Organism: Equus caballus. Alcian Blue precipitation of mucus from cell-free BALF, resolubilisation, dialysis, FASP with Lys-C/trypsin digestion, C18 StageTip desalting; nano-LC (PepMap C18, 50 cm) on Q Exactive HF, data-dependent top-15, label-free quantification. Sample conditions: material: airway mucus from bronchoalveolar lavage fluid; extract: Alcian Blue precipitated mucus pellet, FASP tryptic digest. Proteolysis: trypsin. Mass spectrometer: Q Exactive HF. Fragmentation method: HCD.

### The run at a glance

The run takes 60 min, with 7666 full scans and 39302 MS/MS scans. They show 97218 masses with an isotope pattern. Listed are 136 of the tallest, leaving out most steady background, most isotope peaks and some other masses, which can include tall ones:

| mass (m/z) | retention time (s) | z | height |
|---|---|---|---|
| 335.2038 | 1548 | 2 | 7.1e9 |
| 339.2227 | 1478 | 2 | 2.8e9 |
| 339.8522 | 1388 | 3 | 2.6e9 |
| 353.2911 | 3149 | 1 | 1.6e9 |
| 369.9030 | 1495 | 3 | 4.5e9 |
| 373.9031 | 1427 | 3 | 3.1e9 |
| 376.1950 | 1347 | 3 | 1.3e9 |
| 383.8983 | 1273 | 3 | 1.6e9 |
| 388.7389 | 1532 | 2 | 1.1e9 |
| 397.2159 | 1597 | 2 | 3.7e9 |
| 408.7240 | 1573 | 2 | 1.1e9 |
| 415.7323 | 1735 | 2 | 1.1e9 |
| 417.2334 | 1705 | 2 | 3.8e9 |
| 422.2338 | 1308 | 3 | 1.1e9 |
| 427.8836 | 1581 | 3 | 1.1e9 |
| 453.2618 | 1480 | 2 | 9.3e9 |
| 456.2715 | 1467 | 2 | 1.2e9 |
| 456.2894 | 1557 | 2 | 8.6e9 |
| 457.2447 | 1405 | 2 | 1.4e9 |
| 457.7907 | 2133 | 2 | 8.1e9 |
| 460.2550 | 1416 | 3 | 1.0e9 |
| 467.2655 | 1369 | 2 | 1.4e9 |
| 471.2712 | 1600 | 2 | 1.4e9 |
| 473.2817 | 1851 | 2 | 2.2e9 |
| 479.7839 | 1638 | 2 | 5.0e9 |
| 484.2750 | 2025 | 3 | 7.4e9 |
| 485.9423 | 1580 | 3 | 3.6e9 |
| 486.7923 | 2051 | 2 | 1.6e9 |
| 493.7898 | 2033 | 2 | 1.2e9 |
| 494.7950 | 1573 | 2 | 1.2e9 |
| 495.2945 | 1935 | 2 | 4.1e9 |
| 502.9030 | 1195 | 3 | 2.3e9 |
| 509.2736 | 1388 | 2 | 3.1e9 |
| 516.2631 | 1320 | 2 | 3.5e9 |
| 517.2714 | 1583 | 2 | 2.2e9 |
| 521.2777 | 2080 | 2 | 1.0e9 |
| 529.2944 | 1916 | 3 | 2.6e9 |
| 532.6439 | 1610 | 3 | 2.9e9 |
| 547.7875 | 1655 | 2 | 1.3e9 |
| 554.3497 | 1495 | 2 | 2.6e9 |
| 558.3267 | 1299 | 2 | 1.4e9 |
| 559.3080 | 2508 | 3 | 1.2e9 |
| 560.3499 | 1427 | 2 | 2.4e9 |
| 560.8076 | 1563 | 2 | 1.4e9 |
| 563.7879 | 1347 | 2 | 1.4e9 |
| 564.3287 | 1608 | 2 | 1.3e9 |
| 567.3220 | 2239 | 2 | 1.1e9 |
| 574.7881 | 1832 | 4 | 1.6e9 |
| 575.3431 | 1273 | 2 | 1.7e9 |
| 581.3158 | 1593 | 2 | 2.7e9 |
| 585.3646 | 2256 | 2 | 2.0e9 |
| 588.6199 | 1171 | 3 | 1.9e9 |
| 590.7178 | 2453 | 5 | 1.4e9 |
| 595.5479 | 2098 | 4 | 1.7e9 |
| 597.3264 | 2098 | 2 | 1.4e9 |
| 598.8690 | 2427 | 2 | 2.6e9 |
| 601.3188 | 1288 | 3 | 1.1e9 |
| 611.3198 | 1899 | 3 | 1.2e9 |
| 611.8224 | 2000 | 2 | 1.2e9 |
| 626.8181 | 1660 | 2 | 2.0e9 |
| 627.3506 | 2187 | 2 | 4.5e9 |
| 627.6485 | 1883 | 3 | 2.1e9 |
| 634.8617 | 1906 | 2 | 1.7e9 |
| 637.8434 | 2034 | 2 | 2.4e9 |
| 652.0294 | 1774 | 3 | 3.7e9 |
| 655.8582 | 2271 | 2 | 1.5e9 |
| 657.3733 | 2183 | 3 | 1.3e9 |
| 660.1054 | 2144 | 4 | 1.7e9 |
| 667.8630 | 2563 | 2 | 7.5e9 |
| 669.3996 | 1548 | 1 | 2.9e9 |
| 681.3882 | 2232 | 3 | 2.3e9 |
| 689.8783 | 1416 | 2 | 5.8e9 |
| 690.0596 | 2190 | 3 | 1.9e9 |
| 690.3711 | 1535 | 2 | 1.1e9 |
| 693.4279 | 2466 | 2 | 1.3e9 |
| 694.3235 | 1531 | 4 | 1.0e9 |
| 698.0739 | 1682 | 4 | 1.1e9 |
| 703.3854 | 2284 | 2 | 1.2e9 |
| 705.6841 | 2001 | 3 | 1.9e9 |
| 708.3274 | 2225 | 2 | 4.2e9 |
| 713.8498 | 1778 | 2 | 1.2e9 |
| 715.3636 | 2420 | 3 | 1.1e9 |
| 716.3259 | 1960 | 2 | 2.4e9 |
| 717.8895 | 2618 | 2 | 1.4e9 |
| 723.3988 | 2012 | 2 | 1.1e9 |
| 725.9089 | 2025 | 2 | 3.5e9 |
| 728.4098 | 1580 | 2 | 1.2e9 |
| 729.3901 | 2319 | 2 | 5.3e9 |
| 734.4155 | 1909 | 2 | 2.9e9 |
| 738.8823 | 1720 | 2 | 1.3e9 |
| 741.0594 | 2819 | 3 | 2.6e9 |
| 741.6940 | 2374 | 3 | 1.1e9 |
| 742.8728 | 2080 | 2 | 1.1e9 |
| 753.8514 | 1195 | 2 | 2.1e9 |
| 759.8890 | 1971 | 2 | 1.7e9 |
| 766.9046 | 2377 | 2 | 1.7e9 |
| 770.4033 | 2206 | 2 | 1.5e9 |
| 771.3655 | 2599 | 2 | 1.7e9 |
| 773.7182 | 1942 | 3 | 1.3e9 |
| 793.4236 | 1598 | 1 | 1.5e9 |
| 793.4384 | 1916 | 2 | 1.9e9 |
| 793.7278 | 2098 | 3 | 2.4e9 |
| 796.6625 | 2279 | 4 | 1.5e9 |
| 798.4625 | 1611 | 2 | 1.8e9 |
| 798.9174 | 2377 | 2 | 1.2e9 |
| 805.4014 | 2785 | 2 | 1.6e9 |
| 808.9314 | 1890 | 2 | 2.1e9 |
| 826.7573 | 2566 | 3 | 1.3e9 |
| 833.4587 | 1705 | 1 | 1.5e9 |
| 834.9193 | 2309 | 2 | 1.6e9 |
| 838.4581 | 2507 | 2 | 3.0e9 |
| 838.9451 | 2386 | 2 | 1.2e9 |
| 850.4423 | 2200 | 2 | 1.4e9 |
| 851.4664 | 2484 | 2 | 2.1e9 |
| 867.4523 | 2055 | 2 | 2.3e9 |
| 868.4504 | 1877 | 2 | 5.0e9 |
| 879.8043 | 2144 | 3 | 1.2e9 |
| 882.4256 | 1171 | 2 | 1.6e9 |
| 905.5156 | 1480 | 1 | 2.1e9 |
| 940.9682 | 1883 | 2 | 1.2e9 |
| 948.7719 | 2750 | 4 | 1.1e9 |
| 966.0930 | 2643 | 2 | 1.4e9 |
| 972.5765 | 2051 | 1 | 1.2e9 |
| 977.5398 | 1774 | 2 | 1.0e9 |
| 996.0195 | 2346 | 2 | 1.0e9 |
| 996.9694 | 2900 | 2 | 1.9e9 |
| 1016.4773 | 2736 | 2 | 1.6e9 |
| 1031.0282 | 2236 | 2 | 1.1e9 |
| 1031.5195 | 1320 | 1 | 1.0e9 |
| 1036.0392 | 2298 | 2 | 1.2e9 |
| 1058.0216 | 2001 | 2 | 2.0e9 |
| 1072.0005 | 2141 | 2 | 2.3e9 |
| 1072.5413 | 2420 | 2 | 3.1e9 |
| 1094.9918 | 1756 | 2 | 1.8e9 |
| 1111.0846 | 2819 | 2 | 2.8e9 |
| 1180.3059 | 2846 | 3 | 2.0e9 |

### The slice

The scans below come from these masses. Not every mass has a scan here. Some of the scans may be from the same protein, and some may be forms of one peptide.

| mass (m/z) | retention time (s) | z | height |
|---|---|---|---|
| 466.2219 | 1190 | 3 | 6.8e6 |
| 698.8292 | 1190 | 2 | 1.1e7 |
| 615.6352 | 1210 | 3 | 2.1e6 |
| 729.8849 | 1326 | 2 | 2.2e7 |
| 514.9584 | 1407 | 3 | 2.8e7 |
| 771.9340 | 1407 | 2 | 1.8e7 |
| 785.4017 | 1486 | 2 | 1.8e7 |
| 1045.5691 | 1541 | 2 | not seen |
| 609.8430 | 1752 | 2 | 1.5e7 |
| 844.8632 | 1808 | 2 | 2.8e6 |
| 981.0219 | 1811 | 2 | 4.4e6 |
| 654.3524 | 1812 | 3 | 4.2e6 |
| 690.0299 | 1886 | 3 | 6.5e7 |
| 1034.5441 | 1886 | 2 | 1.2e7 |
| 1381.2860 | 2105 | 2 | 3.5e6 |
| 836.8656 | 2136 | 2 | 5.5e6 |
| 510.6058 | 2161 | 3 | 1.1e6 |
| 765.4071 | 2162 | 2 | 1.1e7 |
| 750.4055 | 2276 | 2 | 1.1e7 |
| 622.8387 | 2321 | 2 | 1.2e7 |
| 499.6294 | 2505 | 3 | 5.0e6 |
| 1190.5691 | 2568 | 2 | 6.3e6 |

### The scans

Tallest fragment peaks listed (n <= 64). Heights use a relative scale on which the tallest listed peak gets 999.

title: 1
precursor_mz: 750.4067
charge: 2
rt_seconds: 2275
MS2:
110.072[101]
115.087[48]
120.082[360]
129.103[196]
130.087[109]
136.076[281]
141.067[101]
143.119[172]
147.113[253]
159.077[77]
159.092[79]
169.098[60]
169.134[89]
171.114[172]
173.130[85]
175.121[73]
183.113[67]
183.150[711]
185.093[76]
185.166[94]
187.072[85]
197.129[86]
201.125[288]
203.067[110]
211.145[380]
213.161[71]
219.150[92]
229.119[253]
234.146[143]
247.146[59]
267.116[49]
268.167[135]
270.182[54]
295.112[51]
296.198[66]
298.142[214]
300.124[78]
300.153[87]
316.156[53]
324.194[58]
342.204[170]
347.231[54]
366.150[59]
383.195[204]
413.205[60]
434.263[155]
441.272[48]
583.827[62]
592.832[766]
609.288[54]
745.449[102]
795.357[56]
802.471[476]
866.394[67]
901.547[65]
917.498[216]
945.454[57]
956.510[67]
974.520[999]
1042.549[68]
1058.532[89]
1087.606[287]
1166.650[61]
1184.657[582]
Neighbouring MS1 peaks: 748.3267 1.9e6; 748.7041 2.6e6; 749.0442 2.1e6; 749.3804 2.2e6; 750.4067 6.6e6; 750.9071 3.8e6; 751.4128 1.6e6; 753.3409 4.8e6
Call: DSIPLGN[Deamidated]GPTLSLSK, near certain
Source protein: Basal cell adhesion molecule (BCAM, A0A9L0SUV9)
Fragment matches: y(1) at 147.11 | y(2) at 234.15 | y(3) at 347.23 | y(4) at 434.26 | y(7) at 745.45 | y(8) at 802.47 | y(9) at 917.50 | y(10) at 974.52 | y(11) at 1087.61 | y(12) at 1184.66 | y(12)(2+) at 592.83 | b(2) at 203.07 | b(4) at 413.21 | y(1)-H2O at 129.10 | y(1)-NH3 at 130.09 | y(10)-H2O at 956.51 | y(12)-H2O at 1166.65 | y(12)-H2O(2+) at 583.83 | b(3)-H2O at 298.14 | internal-LG-CO at 143.12 | internal-LG at 171.11 | internal-SI-CO at 173.13 | internal-SI-H2O at 183.11 | internal-IP-CO at 183.15 | internal-SI at 201.13 | internal-IP at 211.15 | internal-PLG at 268.17 | internal-PLGN[Deamidated] at 383.20

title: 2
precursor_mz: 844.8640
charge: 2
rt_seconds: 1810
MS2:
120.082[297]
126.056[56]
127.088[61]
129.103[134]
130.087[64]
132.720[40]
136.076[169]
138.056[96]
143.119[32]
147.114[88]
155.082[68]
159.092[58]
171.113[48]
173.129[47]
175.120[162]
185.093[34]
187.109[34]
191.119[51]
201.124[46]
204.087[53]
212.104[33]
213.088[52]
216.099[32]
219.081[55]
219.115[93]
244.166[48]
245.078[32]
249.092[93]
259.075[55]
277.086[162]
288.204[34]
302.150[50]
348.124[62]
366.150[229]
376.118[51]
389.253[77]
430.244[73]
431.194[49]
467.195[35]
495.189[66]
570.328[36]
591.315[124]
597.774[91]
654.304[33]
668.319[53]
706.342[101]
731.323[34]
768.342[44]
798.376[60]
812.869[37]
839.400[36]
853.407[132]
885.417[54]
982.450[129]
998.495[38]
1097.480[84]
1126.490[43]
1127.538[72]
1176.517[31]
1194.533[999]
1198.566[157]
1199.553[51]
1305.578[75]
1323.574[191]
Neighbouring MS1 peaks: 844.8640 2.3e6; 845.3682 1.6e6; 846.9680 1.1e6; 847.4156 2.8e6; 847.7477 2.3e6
Call: FAM[Oxidation]EPDEFDSDTLR, near certain
Source protein: Protein disulfide-isomerase (PDIA4, F6WGL8)
Fragment matches: y(1) at 175.12 | y(2) at 288.20 | y(3) at 389.25 | y(5) at 591.32 | y(6) at 706.34 | y(7) at 853.41 | y(8) at 982.45 | y(9) at 1097.48 | y(10) at 1194.53 | y(10)(2+) at 597.77 | y(11) at 1323.57 | b(2) at 219.12 | b(3) at 366.15 | b(4) at 495.19 | y(10)-H2O at 1176.52 | y(11)-H2O at 1305.58 | b(3)-CH4SO at 302.15 | b(4)-CH4SO at 431.19 | a(2) at 191.12 | a(4) at 467.20 | parent-CH4SO(2+) at 812.87 | internal-PD-CO at 185.09 | internal-PD at 213.09 | internal-AM[Oxidation] at 219.08 | internal-DE at 245.08 | internal-M[Oxidation]E-CO at 249.09 | internal-M[Oxidation]E-H2O at 259.08 | internal-M[Oxidation]E at 277.09 | internal-AM[Oxidation]E at 348.12 | F immonium at 120.08

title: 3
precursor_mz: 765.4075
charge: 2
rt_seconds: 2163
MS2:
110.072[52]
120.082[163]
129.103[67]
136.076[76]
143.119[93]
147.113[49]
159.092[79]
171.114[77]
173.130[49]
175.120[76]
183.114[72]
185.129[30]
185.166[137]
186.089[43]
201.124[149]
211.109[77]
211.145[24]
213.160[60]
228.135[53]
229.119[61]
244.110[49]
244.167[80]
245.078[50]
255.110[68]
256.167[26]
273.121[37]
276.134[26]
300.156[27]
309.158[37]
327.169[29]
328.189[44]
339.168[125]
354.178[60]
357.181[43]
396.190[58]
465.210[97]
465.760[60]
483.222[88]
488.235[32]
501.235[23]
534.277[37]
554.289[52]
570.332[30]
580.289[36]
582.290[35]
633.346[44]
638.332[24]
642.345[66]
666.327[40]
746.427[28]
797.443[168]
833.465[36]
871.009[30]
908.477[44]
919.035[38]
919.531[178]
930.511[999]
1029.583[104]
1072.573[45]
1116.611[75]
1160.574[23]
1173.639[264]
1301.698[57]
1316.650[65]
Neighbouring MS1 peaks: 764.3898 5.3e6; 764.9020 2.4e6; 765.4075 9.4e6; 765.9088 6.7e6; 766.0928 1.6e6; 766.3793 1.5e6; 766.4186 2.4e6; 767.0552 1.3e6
Call: EVQGSVPSLVEVMR, near certain
Source protein: Basal cell adhesion molecule (BCAM, A0A9L0SUV9)
Fragment matches: y(1) at 175.12 | y(4) at 534.28 | y(5) at 633.35 | y(6) at 746.43 | y(7) at 833.47 | y(8) at 930.51 | y(8)(2+) at 465.76 | y(9) at 1029.58 | y(10) at 1116.61 | y(11) at 1173.64 | y(12) at 1301.70 | b(2) at 229.12 | b(3) at 357.18 | b(5) at 501.24 | y(12)-H2O(2+) at 642.35 | b(2)-H2O at 211.11 | b(3)-H2O at 339.17 | b(4)-H2O at 396.19 | b(5)-H2O at 483.22 | b(6)-H2O at 582.29 | a(2) at 201.12 | internal-LV-CO at 185.17 | internal-QG at 186.09 | internal-LV at 213.16 | internal-VQ at 228.14 | internal-QGS-H2O at 255.11 | internal-QGS at 273.12 | internal-VEV at 328.19

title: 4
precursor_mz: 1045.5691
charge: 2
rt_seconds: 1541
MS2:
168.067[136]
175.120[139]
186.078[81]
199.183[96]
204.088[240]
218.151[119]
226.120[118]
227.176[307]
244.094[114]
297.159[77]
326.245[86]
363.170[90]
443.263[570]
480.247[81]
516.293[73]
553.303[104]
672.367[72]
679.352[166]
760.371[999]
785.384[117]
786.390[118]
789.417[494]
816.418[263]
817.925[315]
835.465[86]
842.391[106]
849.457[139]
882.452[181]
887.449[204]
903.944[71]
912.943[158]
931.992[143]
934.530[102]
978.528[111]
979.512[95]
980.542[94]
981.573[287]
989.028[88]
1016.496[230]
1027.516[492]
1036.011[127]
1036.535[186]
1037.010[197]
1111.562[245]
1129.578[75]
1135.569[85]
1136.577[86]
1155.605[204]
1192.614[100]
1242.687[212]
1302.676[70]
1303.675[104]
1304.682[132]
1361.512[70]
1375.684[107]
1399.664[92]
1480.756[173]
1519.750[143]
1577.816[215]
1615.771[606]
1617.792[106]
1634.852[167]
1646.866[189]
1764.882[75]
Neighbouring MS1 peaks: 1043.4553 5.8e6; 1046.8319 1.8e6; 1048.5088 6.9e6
Call: LLVEGPPEVKPEETQPQAK as its M+1 isotope, near certain
Source protein: Basal cell adhesion molecule (BCAM, A0A9L0SUV9)
Fragment matches: y(2) at 218.15 | y(4) at 443.26 | y(6) at 672.37 | y(9) at 1027.52 | y(10) at 1155.61 | y(13) at 1480.76 | y(14) at 1577.82 | y(14)(2+) at 789.42 | y(15) at 1634.85 | y(15)(2+) at 817.93 | y(16)(2+) at 882.45 | y(17)(2+) at 931.99 | b(2) at 227.18 | b(3) at 326.25 | b(8) at 835.47 | b(9) at 934.53 | b(15) at 1646.87 | y(15)-NH3 at 1617.79 | y(18)-H2O(2+) at 979.51 | a(2) at 199.18 | parent-NH3(2+) at 1036.54 | internal-PQA at 297.16

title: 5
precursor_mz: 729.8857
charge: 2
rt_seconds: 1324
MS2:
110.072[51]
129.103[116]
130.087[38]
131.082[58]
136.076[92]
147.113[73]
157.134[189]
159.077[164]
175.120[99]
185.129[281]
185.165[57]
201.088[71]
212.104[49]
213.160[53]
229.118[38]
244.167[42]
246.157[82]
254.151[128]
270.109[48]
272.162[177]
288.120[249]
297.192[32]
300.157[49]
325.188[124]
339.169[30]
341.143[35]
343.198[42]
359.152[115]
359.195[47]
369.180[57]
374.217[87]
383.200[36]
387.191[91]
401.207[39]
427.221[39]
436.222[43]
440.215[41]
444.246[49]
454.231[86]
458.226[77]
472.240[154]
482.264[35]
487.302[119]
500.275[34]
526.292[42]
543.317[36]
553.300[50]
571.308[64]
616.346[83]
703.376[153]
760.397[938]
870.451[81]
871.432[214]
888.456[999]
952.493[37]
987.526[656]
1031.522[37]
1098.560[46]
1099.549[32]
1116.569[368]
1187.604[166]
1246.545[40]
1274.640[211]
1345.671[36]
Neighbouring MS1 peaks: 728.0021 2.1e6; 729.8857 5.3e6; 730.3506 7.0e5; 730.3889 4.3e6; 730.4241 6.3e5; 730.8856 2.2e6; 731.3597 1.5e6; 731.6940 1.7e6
Call: LASAEVQGSELQAR, near certain
Source protein: Basal cell adhesion molecule (BCAM, A0A9L0SUV9)
Fragment matches: y(1) at 175.12 | y(2) at 246.16 | y(3) at 374.22 | y(4) at 487.30 | y(5) at 616.35 | y(6) at 703.38 | y(7) at 760.40 | y(8) at 888.46 | y(9) at 987.53 | y(10) at 1116.57 | y(11) at 1187.60 | y(12) at 1274.64 | y(13) at 1345.67 | b(2) at 185.13 | b(3) at 272.16 | b(4) at 343.20 | b(5) at 472.24 | b(6) at 571.31 | y(8)-H2O at 870.45 | y(8)-NH3 at 871.43 | y(8)-NH3(2+) at 436.22 | y(10)-H2O at 1098.56 | y(10)-NH3 at 1099.55 | b(3)-H2O at 254.15 | b(4)-H2O at 325.19 | b(5)-H2O at 454.23 | b(6)-H2O at 553.30 | a(2) at 157.13 | a(3) at 244.17 | a(5) at 444.25 | a(6) at 543.32 | internal-AS-CO at 131.08 | internal-AS at 159.08 | internal-AE at 201.09 | internal-EV at 229.12 | internal-SAE-H2O at 270.11 | internal-SAE at 288.12 | internal-AEV at 300.16 | internal-SAEV at 387.19 | internal-SELQ at 458.23

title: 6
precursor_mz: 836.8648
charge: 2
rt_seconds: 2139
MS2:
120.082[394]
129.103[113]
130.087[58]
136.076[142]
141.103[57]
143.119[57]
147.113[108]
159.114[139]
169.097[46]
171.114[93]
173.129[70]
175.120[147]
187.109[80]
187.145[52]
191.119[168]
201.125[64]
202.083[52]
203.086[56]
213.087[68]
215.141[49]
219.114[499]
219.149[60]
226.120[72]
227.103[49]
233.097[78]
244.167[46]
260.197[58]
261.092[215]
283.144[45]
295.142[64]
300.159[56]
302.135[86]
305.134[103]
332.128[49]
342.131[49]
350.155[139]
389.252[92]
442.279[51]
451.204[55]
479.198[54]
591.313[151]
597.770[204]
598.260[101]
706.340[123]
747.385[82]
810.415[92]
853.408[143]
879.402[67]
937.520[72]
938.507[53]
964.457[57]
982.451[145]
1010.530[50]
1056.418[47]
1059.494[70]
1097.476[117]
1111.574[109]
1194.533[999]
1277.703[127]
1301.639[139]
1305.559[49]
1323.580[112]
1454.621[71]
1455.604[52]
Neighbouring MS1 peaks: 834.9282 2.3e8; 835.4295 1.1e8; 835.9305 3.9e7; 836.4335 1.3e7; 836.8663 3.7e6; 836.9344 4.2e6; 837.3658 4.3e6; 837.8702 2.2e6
Relative to scan 2, this peptide measures about 16.00 Da lighter. The peaks in common include that scan's y(5), y(6), y(7), y(8), y(9), y(10), y(10)(2+) and y(11). Shifted by that mass: that scan's b(3) to 350.16, b(4) to 479.20.
Call: FAMEPDEFDSDTLR, near certain
Source protein: Protein disulfide-isomerase (PDIA4, F6WGL8)
Fragment matches: y(1) at 175.12 | y(3) at 389.25 | y(5) at 591.31 | y(6) at 706.34 | y(7) at 853.41 | y(8) at 982.45 | y(9) at 1097.48 | y(10) at 1194.53 | y(10)(2+) at 597.77 | y(11) at 1323.58 | y(12) at 1454.62 | b(2) at 219.11 | b(3) at 350.16 | b(4) at 479.20 | y(11)-H2O at 1305.56 | a(2) at 191.12 | a(4) at 451.20 | internal-TL-CO at 187.15 | internal-AM at 203.09 | internal-PD at 213.09 | internal-TL at 215.14 | internal-EP at 227.10 | internal-ME-CO at 233.10 | internal-ME at 261.09 | internal-AME at 332.13 | internal-EPD at 342.13 | F immonium at 120.08

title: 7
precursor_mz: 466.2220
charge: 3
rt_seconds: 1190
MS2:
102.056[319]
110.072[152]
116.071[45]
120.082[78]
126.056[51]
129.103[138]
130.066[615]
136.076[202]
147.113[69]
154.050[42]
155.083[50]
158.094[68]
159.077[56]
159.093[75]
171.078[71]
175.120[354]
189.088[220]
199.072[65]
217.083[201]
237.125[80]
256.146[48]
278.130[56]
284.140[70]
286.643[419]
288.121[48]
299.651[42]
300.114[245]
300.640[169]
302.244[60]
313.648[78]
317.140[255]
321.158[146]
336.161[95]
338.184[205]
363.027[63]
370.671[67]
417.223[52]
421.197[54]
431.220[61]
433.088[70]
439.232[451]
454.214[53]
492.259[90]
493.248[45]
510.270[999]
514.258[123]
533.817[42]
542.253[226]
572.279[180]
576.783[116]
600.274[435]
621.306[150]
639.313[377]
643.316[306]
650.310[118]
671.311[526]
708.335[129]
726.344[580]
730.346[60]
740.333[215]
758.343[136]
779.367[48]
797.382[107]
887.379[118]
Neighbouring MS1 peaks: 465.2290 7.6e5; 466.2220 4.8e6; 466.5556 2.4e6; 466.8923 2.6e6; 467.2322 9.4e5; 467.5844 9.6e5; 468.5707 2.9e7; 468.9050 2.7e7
Call: C[Carbamidomethyl]RPWASEATYR, near certain
Source protein: Coagulation factor XII (F12, F7DGR1)
Fragment matches: y(1) at 175.12 | y(2) at 338.18 | y(3) at 439.23 | y(4) at 510.27 | y(5) at 639.31 | y(6) at 726.34 | y(7) at 797.38 | b(2) at 317.14 | b(4) at 600.27 | b(4)(2+) at 300.64 | b(5) at 671.31 | b(5)(2+) at 336.16 | b(6) at 758.34 | b(7) at 887.38 | y(1)-NH3 at 158.09 | y(2)-NH3 at 321.16 | y(4)-H2O at 492.26 | y(5)-H2O at 621.31 | y(6)-H2O at 708.34 | y(7)-H2O at 779.37 | b(2)-NH3 at 300.11 | b(6)-H2O at 740.33 | b(6)-H2O(2+) at 370.67 | a(4) at 572.28 | a(5) at 643.32 | a(6) at 730.35 | internal-AS at 159.08 | internal-SE-CO at 189.09 | internal-SE-H2O at 199.07 | internal-SE at 217.08 | internal-PW-CO at 256.15 | internal-PW at 284.14 | internal-ASE at 288.12 | E immonium at 102.06 | Y immonium at 136.08 | W immonium at 159.09

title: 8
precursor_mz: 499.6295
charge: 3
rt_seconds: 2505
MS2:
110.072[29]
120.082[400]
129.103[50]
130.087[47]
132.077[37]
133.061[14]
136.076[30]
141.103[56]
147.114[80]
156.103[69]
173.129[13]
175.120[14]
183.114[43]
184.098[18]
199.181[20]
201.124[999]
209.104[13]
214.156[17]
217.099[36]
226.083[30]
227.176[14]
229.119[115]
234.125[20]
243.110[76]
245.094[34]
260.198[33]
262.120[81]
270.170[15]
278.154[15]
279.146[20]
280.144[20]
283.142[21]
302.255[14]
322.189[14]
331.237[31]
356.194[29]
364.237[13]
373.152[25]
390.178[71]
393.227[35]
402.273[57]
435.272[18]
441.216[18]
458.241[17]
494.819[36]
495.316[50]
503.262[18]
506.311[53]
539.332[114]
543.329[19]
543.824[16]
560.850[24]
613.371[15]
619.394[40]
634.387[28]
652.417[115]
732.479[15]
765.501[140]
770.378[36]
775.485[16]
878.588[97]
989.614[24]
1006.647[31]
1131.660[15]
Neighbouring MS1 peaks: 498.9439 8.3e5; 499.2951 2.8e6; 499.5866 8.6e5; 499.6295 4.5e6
Call: DIFNQLLIHAALK as its M+1 isotope, near certain
Source protein: Tetratricopeptide repeat protein 38 (TTC38, A0A9L0TIW2)
Fragment matches: y(1) at 147.11 | y(2) at 260.20 | y(3) at 331.24 | y(4) at 402.27 | y(5) at 539.33 | y(5)(2+) at 270.17 | y(6) at 652.42 | y(7) at 765.50 | y(8) at 878.59 | y(9) at 1006.65 | y(10)(2+) at 560.85 | y(11)(2+) at 634.39 | b(2) at 229.12 | y(1)-H2O at 129.10 | y(1)-NH3 at 130.09 | y(9)-NH3 at 989.61 | y(9)-NH3(2+) at 495.32 | a(2) at 201.12 | internal-LL-CO at 199.18 | internal-HA at 209.10 | internal-LL at 227.18 | internal-FN-CO at 234.13 | internal-NQ at 243.11 | internal-FN at 262.12 | internal-HAA at 280.14 | internal-IHA at 322.19 | internal-NQL at 356.19 | internal-LIH at 364.24 | internal-FNQ at 390.18 | internal-IHAA at 393.23 | internal-LIHA at 435.27 | internal-IFNQ at 503.26 | H immonium at 110.07 | F immonium at 120.08

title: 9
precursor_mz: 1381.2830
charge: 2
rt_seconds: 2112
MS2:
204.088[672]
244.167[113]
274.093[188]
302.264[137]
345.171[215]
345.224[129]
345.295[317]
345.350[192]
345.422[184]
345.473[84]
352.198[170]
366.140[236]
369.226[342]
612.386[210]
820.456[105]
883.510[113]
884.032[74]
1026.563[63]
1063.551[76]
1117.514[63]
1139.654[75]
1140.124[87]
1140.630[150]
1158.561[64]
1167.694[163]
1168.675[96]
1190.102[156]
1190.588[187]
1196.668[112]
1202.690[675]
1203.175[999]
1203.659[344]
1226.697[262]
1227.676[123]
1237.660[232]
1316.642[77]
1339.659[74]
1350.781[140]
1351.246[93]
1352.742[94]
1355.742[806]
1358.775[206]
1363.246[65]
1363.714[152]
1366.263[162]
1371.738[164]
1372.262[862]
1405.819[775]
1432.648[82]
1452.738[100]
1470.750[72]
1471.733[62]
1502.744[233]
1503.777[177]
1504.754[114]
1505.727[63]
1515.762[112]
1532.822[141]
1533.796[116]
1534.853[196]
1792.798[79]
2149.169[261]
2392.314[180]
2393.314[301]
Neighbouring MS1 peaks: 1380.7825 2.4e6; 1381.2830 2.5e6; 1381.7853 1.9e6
Call: KVEVRPQVLIQDESPNVTVFIPPR as its M+1 isotope, very likely
Source protein: Ig mu chain C region (IGHM, A0A3Q2H908)
Fragment matches: y(3) at 369.23 | y(10) at 1139.65 | y(11) at 1226.70 | y(12) at 1355.74 | y(13) at 1470.75 | y(18)(2+) at 1026.56 | y(19) at 2149.17 | y(21)(2+) at 1202.69 | b(5) at 612.39 | b(12) at 1405.82 | b(13) at 1534.85 | b(20)(2+) at 1140.12 | b(21) at 2392.31 | b(21)(2+) at 1196.67 | y(3)-NH3 at 352.20 | y(13)-H2O at 1452.74 | b(7)-NH3 at 820.46 | parent-NH3(2+) at 1372.26 | b(20)(2+) iso1 at 1140.63 | b(21) iso1 at 2393.31

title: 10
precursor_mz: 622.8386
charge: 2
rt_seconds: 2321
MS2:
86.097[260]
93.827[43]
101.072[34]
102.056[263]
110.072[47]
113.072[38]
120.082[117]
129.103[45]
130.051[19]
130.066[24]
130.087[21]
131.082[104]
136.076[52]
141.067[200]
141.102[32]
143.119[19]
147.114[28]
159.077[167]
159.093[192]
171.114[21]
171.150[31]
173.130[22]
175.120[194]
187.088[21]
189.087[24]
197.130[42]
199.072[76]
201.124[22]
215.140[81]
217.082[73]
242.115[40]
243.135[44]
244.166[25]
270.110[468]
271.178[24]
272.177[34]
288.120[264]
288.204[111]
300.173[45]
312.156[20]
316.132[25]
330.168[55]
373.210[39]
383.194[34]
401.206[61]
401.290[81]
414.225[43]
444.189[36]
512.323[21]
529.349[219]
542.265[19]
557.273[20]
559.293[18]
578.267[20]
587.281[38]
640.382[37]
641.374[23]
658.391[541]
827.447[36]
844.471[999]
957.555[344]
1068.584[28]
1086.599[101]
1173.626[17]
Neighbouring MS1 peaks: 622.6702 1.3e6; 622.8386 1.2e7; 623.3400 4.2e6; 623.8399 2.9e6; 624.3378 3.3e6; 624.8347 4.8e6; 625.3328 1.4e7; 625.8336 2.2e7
Call: ASELWEQILR, near certain
Source protein: Tetratricopeptide repeat protein 38 (TTC38, A0A9L0TIW2)
Fragment matches: y(1) at 175.12 | y(2) at 288.20 | y(3) at 401.29 | y(4) at 529.35 | y(5) at 658.39 | y(6) at 844.47 | y(7) at 957.56 | y(8) at 1086.60 | y(9) at 1173.63 | b(2) at 159.08 | b(3) at 288.12 | b(4) at 401.21 | b(5) at 587.28 | y(2)-NH3 at 271.18 | y(4)-NH3 at 512.32 | y(5)-H2O at 640.38 | y(6)-NH3 at 827.45 | y(6)-NH3(2+) at 414.23 | y(8)-H2O at 1068.58 | b(2)-H2O at 141.07 | b(3)-H2O at 270.11 | b(4)-H2O at 383.19 | a(2) at 131.08 | a(4) at 373.21 | a(5) at 559.29 | internal-SE-CO at 189.09 | internal-SE-H2O at 199.07 | internal-EL-CO at 215.14 | internal-SE at 217.08 | internal-EL at 243.14 | internal-LW-CO at 272.18 | internal-LW at 300.17 | internal-SEL-H2O at 312.16 | internal-WE at 316.13 | internal-SEL at 330.17 | internal-WEQ at 444.19 | internal-LWEQ at 557.27 | L/I immonium at 86.10 | Q immonium at 101.07 | E immonium at 102.06 | W immonium at 159.09

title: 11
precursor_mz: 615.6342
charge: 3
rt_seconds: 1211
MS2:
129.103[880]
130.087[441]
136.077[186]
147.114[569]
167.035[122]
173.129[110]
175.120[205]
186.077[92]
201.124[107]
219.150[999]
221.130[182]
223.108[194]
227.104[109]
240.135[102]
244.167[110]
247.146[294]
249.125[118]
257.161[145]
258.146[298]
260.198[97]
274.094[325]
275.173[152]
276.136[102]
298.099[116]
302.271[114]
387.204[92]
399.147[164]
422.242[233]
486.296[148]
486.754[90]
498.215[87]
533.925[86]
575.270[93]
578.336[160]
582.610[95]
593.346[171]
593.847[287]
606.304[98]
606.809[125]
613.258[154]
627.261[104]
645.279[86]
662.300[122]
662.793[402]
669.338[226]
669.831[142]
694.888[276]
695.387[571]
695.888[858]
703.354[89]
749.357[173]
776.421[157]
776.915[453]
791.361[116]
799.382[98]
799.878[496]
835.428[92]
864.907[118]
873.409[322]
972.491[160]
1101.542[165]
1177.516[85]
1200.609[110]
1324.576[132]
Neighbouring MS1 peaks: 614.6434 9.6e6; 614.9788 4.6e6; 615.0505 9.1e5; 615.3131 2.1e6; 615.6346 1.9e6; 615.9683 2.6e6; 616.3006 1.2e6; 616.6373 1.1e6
Call: VFTC[Carbamidomethyl]HVEHQ[Deamidated]QGVFQK, toss-up / VFTC[Carbamidomethyl]HVEHQQ[Deamidated]GVFQK, toss-up
The fragments leave the site open.
Source protein: Ig mu chain C region (IGHM, A0A3Q2H908)
Fragment matches (first sequence): y(1) at 147.11 | y(2) at 275.17 | y(3) at 422.24 | y(5) at 578.34 | y(7) at 835.43 | y(8) at 972.49 | y(8)(2+) at 486.75 | y(9) at 1101.54 | y(10) at 1200.61 | y(11)(2+) at 669.34 | y(12)(2+) at 749.36 | y(13)(2+) at 799.88 | y(14)(3+) at 582.61 | b(2) at 247.15 | b(5) at 645.28 | b(7) at 873.41 | b(11) at 1324.58 | b(11)(2+) at 662.79 | y(1)-H2O at 129.10 | y(1)-NH3 at 130.09 | y(2)-H2O at 257.16 | y(2)-NH3 at 258.15 | y(13)-NH3(2+) at 791.36 | y(14)-NH3(2+) at 864.91 | a(2) at 219.15 | internal-FT-CO at 221.13 | internal-FT at 249.13 | internal-FQ at 276.14 | internal-C[Carbamidomethyl]H at 298.10 | internal-TC[Carbamidomethyl]H at 399.15 | internal-TC[Carbamidomethyl]HV at 498.22

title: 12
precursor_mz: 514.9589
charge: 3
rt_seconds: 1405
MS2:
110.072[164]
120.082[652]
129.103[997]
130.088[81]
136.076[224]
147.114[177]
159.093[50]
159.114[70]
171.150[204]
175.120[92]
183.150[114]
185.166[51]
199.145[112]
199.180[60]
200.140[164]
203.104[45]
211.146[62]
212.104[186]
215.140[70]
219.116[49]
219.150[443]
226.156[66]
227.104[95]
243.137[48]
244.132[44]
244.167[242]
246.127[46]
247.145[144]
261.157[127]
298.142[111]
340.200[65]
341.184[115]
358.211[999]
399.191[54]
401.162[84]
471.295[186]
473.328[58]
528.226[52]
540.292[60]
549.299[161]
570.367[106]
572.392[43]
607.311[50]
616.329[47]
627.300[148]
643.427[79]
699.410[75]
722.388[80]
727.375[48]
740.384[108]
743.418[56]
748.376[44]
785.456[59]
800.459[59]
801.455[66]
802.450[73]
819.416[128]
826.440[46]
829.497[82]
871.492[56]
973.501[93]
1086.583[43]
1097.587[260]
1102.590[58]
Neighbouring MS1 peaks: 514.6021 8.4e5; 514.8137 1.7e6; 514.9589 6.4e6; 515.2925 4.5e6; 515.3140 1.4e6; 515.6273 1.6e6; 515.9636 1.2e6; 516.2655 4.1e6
Call: VFAKPEATEVIPNK, near certain
Source protein: Basal cell adhesion molecule (BCAM, A0A9L0SUV9)
Fragment matches: y(1) at 147.11 | y(2) at 261.16 | y(3) at 358.21 | y(4) at 471.30 | y(5) at 570.37 | y(6) at 699.41 | y(7) at 800.46 | y(8) at 871.49 | y(10) at 1097.59 | y(10)(2+) at 549.30 | b(2) at 247.15 | b(7) at 743.42 | b(9) at 973.50 | y(1)-H2O at 129.10 | y(1)-NH3 at 130.09 | y(2)-NH3 at 244.13 | y(3)-H2O at 340.20 | y(3)-NH3 at 341.18 | y(10)-H2O(2+) at 540.29 | a(2) at 219.15 | internal-IP-CO at 183.15 | internal-AK at 200.14 | internal-IP at 211.15 | internal-PN at 212.10 | internal-FA at 219.12 | internal-KP at 226.16 | internal-PE at 227.10 | internal-PEA at 298.14 | internal-PEAT at 399.19 | internal-PEATEV at 627.30 | F immonium at 120.08

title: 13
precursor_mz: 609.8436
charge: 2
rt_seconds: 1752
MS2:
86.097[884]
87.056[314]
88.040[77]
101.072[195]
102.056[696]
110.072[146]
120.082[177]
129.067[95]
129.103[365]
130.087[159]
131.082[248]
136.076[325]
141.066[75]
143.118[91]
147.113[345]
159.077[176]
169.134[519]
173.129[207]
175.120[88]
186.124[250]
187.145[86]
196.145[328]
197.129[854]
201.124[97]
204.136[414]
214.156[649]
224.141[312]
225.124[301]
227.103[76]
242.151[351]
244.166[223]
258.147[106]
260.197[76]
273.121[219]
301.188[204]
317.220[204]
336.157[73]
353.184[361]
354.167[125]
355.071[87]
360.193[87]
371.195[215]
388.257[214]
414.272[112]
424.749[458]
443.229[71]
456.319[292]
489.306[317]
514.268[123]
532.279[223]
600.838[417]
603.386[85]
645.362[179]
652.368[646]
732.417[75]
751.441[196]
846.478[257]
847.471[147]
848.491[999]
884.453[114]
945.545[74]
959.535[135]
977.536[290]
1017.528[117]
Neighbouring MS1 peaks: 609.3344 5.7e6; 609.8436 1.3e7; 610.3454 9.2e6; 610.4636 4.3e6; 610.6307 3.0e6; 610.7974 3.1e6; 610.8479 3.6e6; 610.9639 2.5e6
Call: QLEPVYTALGK, near certain
Source protein: Protein disulfide-isomerase (PDIA4, F6WGL8)
Fragment matches: y(1) at 147.11 | y(2) at 204.14 | y(3) at 317.22 | y(4) at 388.26 | y(5) at 489.31 | y(6) at 652.37 | y(7) at 751.44 | y(8) at 848.49 | y(8)(2+) at 424.75 | y(9) at 977.54 | b(2) at 242.15 | b(3) at 371.20 | y(1)-H2O at 129.10 | y(1)-NH3 at 130.09 | y(2)-H2O at 186.12 | b(2)-H2O at 224.14 | b(2)-NH3 at 225.12 | b(3)-H2O at 353.18 | b(3)-NH3 at 354.17 | b(8)-H2O at 884.45 | a(1) at 101.07 | a(2) at 214.16 | parent-H2O(2+) at 600.84 | internal-PV-CO at 169.13 | internal-PV at 197.13 | internal-EP at 227.10 | internal-YTA at 336.16 | internal-PVY at 360.19 | internal-PVYTA at 532.28 | internal-PVYTAL at 645.36 | L/I immonium at 86.10 | E immonium at 102.06 | Y immonium at 136.08

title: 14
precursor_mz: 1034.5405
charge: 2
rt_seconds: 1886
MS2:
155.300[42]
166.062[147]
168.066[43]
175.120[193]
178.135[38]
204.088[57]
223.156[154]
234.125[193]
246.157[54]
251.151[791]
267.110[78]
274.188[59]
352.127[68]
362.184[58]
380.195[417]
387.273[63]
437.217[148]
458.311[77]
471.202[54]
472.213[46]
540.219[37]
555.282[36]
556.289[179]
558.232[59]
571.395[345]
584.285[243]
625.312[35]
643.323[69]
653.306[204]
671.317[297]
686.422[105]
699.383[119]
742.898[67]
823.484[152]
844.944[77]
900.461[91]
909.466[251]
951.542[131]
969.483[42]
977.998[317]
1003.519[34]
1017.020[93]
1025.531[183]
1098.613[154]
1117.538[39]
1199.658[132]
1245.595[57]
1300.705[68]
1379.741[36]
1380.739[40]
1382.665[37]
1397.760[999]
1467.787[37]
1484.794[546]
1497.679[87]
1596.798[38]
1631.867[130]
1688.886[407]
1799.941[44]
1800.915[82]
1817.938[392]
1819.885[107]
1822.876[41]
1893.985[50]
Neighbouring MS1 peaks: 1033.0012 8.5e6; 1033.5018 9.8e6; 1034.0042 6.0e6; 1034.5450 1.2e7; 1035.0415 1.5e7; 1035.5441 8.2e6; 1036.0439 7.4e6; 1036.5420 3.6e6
Call: LHEGFSPTTFQHDLALVR, near certain
Source protein: Coagulation factor XII (F12, F7DGR1)
Fragment matches: y(1) at 175.12 | y(2) at 274.19 | y(3) at 387.27 | y(4) at 458.31 | y(5) at 571.40 | y(6) at 686.42 | y(7) at 823.48 | y(8) at 951.54 | y(9) at 1098.61 | y(10) at 1199.66 | y(11) at 1300.71 | y(12) at 1397.76 | y(12)(2+) at 699.38 | y(13) at 1484.79 | y(13)(2+) at 742.90 | y(14) at 1631.87 | y(15) at 1688.89 | y(15)(2+) at 844.94 | y(16) at 1817.94 | y(16)(2+) at 909.47 | y(17)(2+) at 978.00 | b(2) at 251.15 | b(3) at 380.20 | b(4) at 437.22 | b(5) at 584.29 | b(6) at 671.32 | b(10) at 1117.54 | b(11) at 1245.60 | b(12) at 1382.67 | b(13) at 1497.68 | y(12)-H2O at 1379.74 | y(12)-NH3 at 1380.74 | y(16)-NH3 at 1800.92 | y(16)-H2O(2+) at 900.46 | y(17)-NH3(2+) at 969.48 | b(3)-H2O at 362.18 | b(6)-H2O at 653.31 | a(2) at 223.16 | a(5) at 556.29 | a(6) at 643.32 | parent-H2O(2+) at 1025.53 | internal-HE at 267.11 | internal-HEGF at 471.20

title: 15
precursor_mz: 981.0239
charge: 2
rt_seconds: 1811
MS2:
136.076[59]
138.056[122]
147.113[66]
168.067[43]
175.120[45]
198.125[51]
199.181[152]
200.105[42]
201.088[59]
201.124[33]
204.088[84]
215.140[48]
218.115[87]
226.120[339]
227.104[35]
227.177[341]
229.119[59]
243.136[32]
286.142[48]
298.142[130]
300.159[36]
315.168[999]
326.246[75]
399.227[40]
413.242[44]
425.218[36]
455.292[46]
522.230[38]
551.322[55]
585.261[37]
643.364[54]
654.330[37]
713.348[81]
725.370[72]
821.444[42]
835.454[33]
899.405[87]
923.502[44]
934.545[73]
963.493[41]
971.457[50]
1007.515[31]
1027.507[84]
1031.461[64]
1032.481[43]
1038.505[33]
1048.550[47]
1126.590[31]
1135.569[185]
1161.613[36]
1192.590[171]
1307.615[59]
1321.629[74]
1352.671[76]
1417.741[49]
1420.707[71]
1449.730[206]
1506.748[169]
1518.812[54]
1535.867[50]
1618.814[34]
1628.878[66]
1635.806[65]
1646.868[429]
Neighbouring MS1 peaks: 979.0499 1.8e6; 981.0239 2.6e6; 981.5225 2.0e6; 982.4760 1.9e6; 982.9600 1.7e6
Call: LLVEGPPEVKPEETQPQA, near certain
Source protein: Basal cell adhesion molecule (BCAM, A0A9L0SUV9)
Fragment matches: y(2) at 218.12 | y(3) at 315.17 | y(8) at 899.41 | y(9) at 1027.51 | y(10) at 1126.59 | y(12) at 1352.67 | y(13) at 1449.73 | y(13)(2+) at 725.37 | y(14) at 1506.75 | y(15) at 1635.81 | b(2) at 227.18 | b(3) at 326.25 | b(4) at 455.29 | b(8) at 835.45 | b(14) at 1518.81 | b(15) at 1646.87 | y(2)-H2O at 200.11 | y(2)-NH3 at 201.09 | y(3)-NH3 at 298.14 | y(4)-H2O at 425.22 | b(15)-H2O at 1628.88 | a(2) at 199.18 | internal-QP-CO at 198.13 | internal-VE-CO at 201.12 | internal-QP at 226.12 | internal-PE at 227.10 | internal-VE at 229.12 | internal-VEG at 286.14 | internal-LVEG at 399.23 | internal-PPEVK at 551.32

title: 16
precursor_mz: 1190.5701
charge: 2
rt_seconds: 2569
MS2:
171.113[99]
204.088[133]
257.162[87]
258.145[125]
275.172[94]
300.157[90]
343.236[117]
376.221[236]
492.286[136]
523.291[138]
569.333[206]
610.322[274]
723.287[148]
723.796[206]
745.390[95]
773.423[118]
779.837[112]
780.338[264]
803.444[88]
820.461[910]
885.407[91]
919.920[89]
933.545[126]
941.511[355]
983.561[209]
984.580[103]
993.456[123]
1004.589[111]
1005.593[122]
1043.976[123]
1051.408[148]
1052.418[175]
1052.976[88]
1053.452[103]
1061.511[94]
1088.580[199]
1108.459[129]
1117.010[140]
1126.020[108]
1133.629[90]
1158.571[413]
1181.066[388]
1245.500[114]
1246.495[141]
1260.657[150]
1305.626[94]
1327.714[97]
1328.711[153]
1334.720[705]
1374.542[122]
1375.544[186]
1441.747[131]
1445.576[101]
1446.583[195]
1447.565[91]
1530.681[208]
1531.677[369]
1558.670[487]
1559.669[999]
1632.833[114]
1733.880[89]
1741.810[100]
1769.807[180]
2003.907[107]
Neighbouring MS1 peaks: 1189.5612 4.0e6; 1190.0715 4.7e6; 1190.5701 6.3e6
Call: DDTIMATGSEVTAFPVLDQNQK, very likely
Source protein: Adenosine kinase (ADK, A0A9L0RCJ9)
Fragment matches: y(2) at 275.17 | y(6) at 745.39 | y(8) at 941.51 | y(9) at 1088.58 | y(11) at 1260.66 | y(15) at 1632.83 | y(16) at 1733.88 | y(2)-H2O at 257.16 | y(2)-NH3 at 258.15

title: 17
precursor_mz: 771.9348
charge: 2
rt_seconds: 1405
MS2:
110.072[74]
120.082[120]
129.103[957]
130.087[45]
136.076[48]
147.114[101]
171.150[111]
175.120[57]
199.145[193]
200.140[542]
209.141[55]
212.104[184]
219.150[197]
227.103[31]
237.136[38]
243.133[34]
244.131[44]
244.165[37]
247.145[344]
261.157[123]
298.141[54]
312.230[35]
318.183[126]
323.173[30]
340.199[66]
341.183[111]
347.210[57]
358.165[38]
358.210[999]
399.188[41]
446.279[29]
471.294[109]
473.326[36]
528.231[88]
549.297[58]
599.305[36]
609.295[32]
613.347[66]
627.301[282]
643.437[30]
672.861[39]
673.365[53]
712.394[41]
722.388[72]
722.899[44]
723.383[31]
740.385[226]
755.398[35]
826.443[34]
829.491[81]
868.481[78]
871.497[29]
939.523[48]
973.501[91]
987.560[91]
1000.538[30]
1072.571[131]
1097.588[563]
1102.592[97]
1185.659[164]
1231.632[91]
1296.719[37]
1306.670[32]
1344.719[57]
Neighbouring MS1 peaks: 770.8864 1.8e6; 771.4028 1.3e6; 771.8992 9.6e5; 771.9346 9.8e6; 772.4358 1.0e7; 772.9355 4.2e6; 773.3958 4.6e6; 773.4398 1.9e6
The same neutral mass as scan 12, in a different charge state and at about the same time. The peaks in common include that scan's b(9), y(1), y(2), y(3), y(4), y(8), y(10) and y(10)(2+).
Call: VFAKPEATEVIPNK, near certain
Source protein: Basal cell adhesion molecule (BCAM, A0A9L0SUV9)
Fragment matches: y(1) at 147.11 | y(2) at 261.16 | y(3) at 358.21 | y(4) at 471.29 | y(8) at 871.50 | y(9) at 1000.54 | y(10) at 1097.59 | y(10)(2+) at 549.30 | y(11)(2+) at 613.35 | y(12) at 1296.72 | b(2) at 247.15 | b(3) at 318.18 | b(4) at 446.28 | b(9) at 973.50 | b(10) at 1072.57 | b(11) at 1185.66 | y(1)-H2O at 129.10 | y(1)-NH3 at 130.09 | y(2)-NH3 at 244.13 | y(3)-H2O at 340.20 | y(3)-NH3 at 341.18 | b(8)-H2O at 826.44 | a(2) at 219.15 | internal-AK at 200.14 | internal-PN at 212.10 | internal-PE at 227.10 | internal-PEA at 298.14 | internal-FAK at 347.21 | internal-PEAT at 399.19 | internal-PEATE at 528.23 | internal-PEATEV at 627.30 | F immonium at 120.08

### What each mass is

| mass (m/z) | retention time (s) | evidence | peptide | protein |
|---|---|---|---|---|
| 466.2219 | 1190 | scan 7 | C[Carbamidomethyl]RPWASEATYR | F12 |
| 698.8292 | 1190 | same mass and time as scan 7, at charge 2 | C[Carbamidomethyl]RPWASEATYR | F12 |
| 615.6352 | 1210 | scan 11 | VFTC[Carbamidomethyl]HVEHQ[Deamidated]QGVFQK (site uncertain) | IGHM |
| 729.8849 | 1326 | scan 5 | LASAEVQGSELQAR | BCAM |
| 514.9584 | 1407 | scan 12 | VFAKPEATEVIPNK | BCAM |
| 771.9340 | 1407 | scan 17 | VFAKPEATEVIPNK | BCAM |
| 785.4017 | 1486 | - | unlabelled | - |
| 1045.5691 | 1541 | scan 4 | LLVEGPPEVKPEETQPQAK as its M+1 isotope | BCAM |
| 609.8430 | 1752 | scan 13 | QLEPVYTALGK | PDIA4 |
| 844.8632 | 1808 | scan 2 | FAM[Oxidation]EPDEFDSDTLR | PDIA4 |
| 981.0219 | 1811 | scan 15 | LLVEGPPEVKPEETQPQA | BCAM |
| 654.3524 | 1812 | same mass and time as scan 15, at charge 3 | LLVEGPPEVKPEETQPQA | BCAM |
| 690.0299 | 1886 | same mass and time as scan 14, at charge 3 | LHEGFSPTTFQHDLALVR | F12 |
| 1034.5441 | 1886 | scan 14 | LHEGFSPTTFQHDLALVR | F12 |
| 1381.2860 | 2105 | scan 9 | KVEVRPQVLIQDESPNVTVFIPPR as its M+1 isotope | IGHM |
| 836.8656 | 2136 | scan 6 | FAMEPDEFDSDTLR | PDIA4 |
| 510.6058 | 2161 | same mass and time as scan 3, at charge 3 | EVQGSVPSLVEVMR | BCAM |
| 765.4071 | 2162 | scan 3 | EVQGSVPSLVEVMR | BCAM |
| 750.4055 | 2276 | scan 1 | DSIPLGN[Deamidated]GPTLSLSK | BCAM |
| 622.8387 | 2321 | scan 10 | ASELWEQILR | TTC38 |
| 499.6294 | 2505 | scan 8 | DIFNQLLIHAALK as its M+1 isotope | TTC38 |
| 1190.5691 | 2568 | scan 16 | DDTIMATGSEVTAFPVLDQNQK | ADK |

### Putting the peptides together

- Scans 1, 3, 4, 5, 12, 15 and 17: 6 peptides of Basal cell adhesion molecule (BCAM, A0A9L0SUV9). These scans cover residues 51-64, 97-110, 162-175, 418-432 and 461-479 of its 647 residues.
- Scans 2, 6 and 13: 2 peptides of Protein disulfide-isomerase (PDIA4, F6WGL8). These scans cover residues 1089-1102 and 1163-1173 of its 1248 residues.
- Scans 7 and 14: 2 peptides of Coagulation factor XII (F12, F7DGR1). These scans cover residues 238-248 and 447-464 of its 615 residues.
- Scans 8 and 10: 2 peptides of Tetratricopeptide repeat protein 38 (TTC38, A0A9L0TIW2). These scans cover residues 127-136 and 416-428 of its 491 residues.
- Scans 9 and 11: 2 peptides of Ig mu chain C region (IGHM, A0A3Q2H908). These scans cover residues 223-246 and 321-335 of its 601 residues.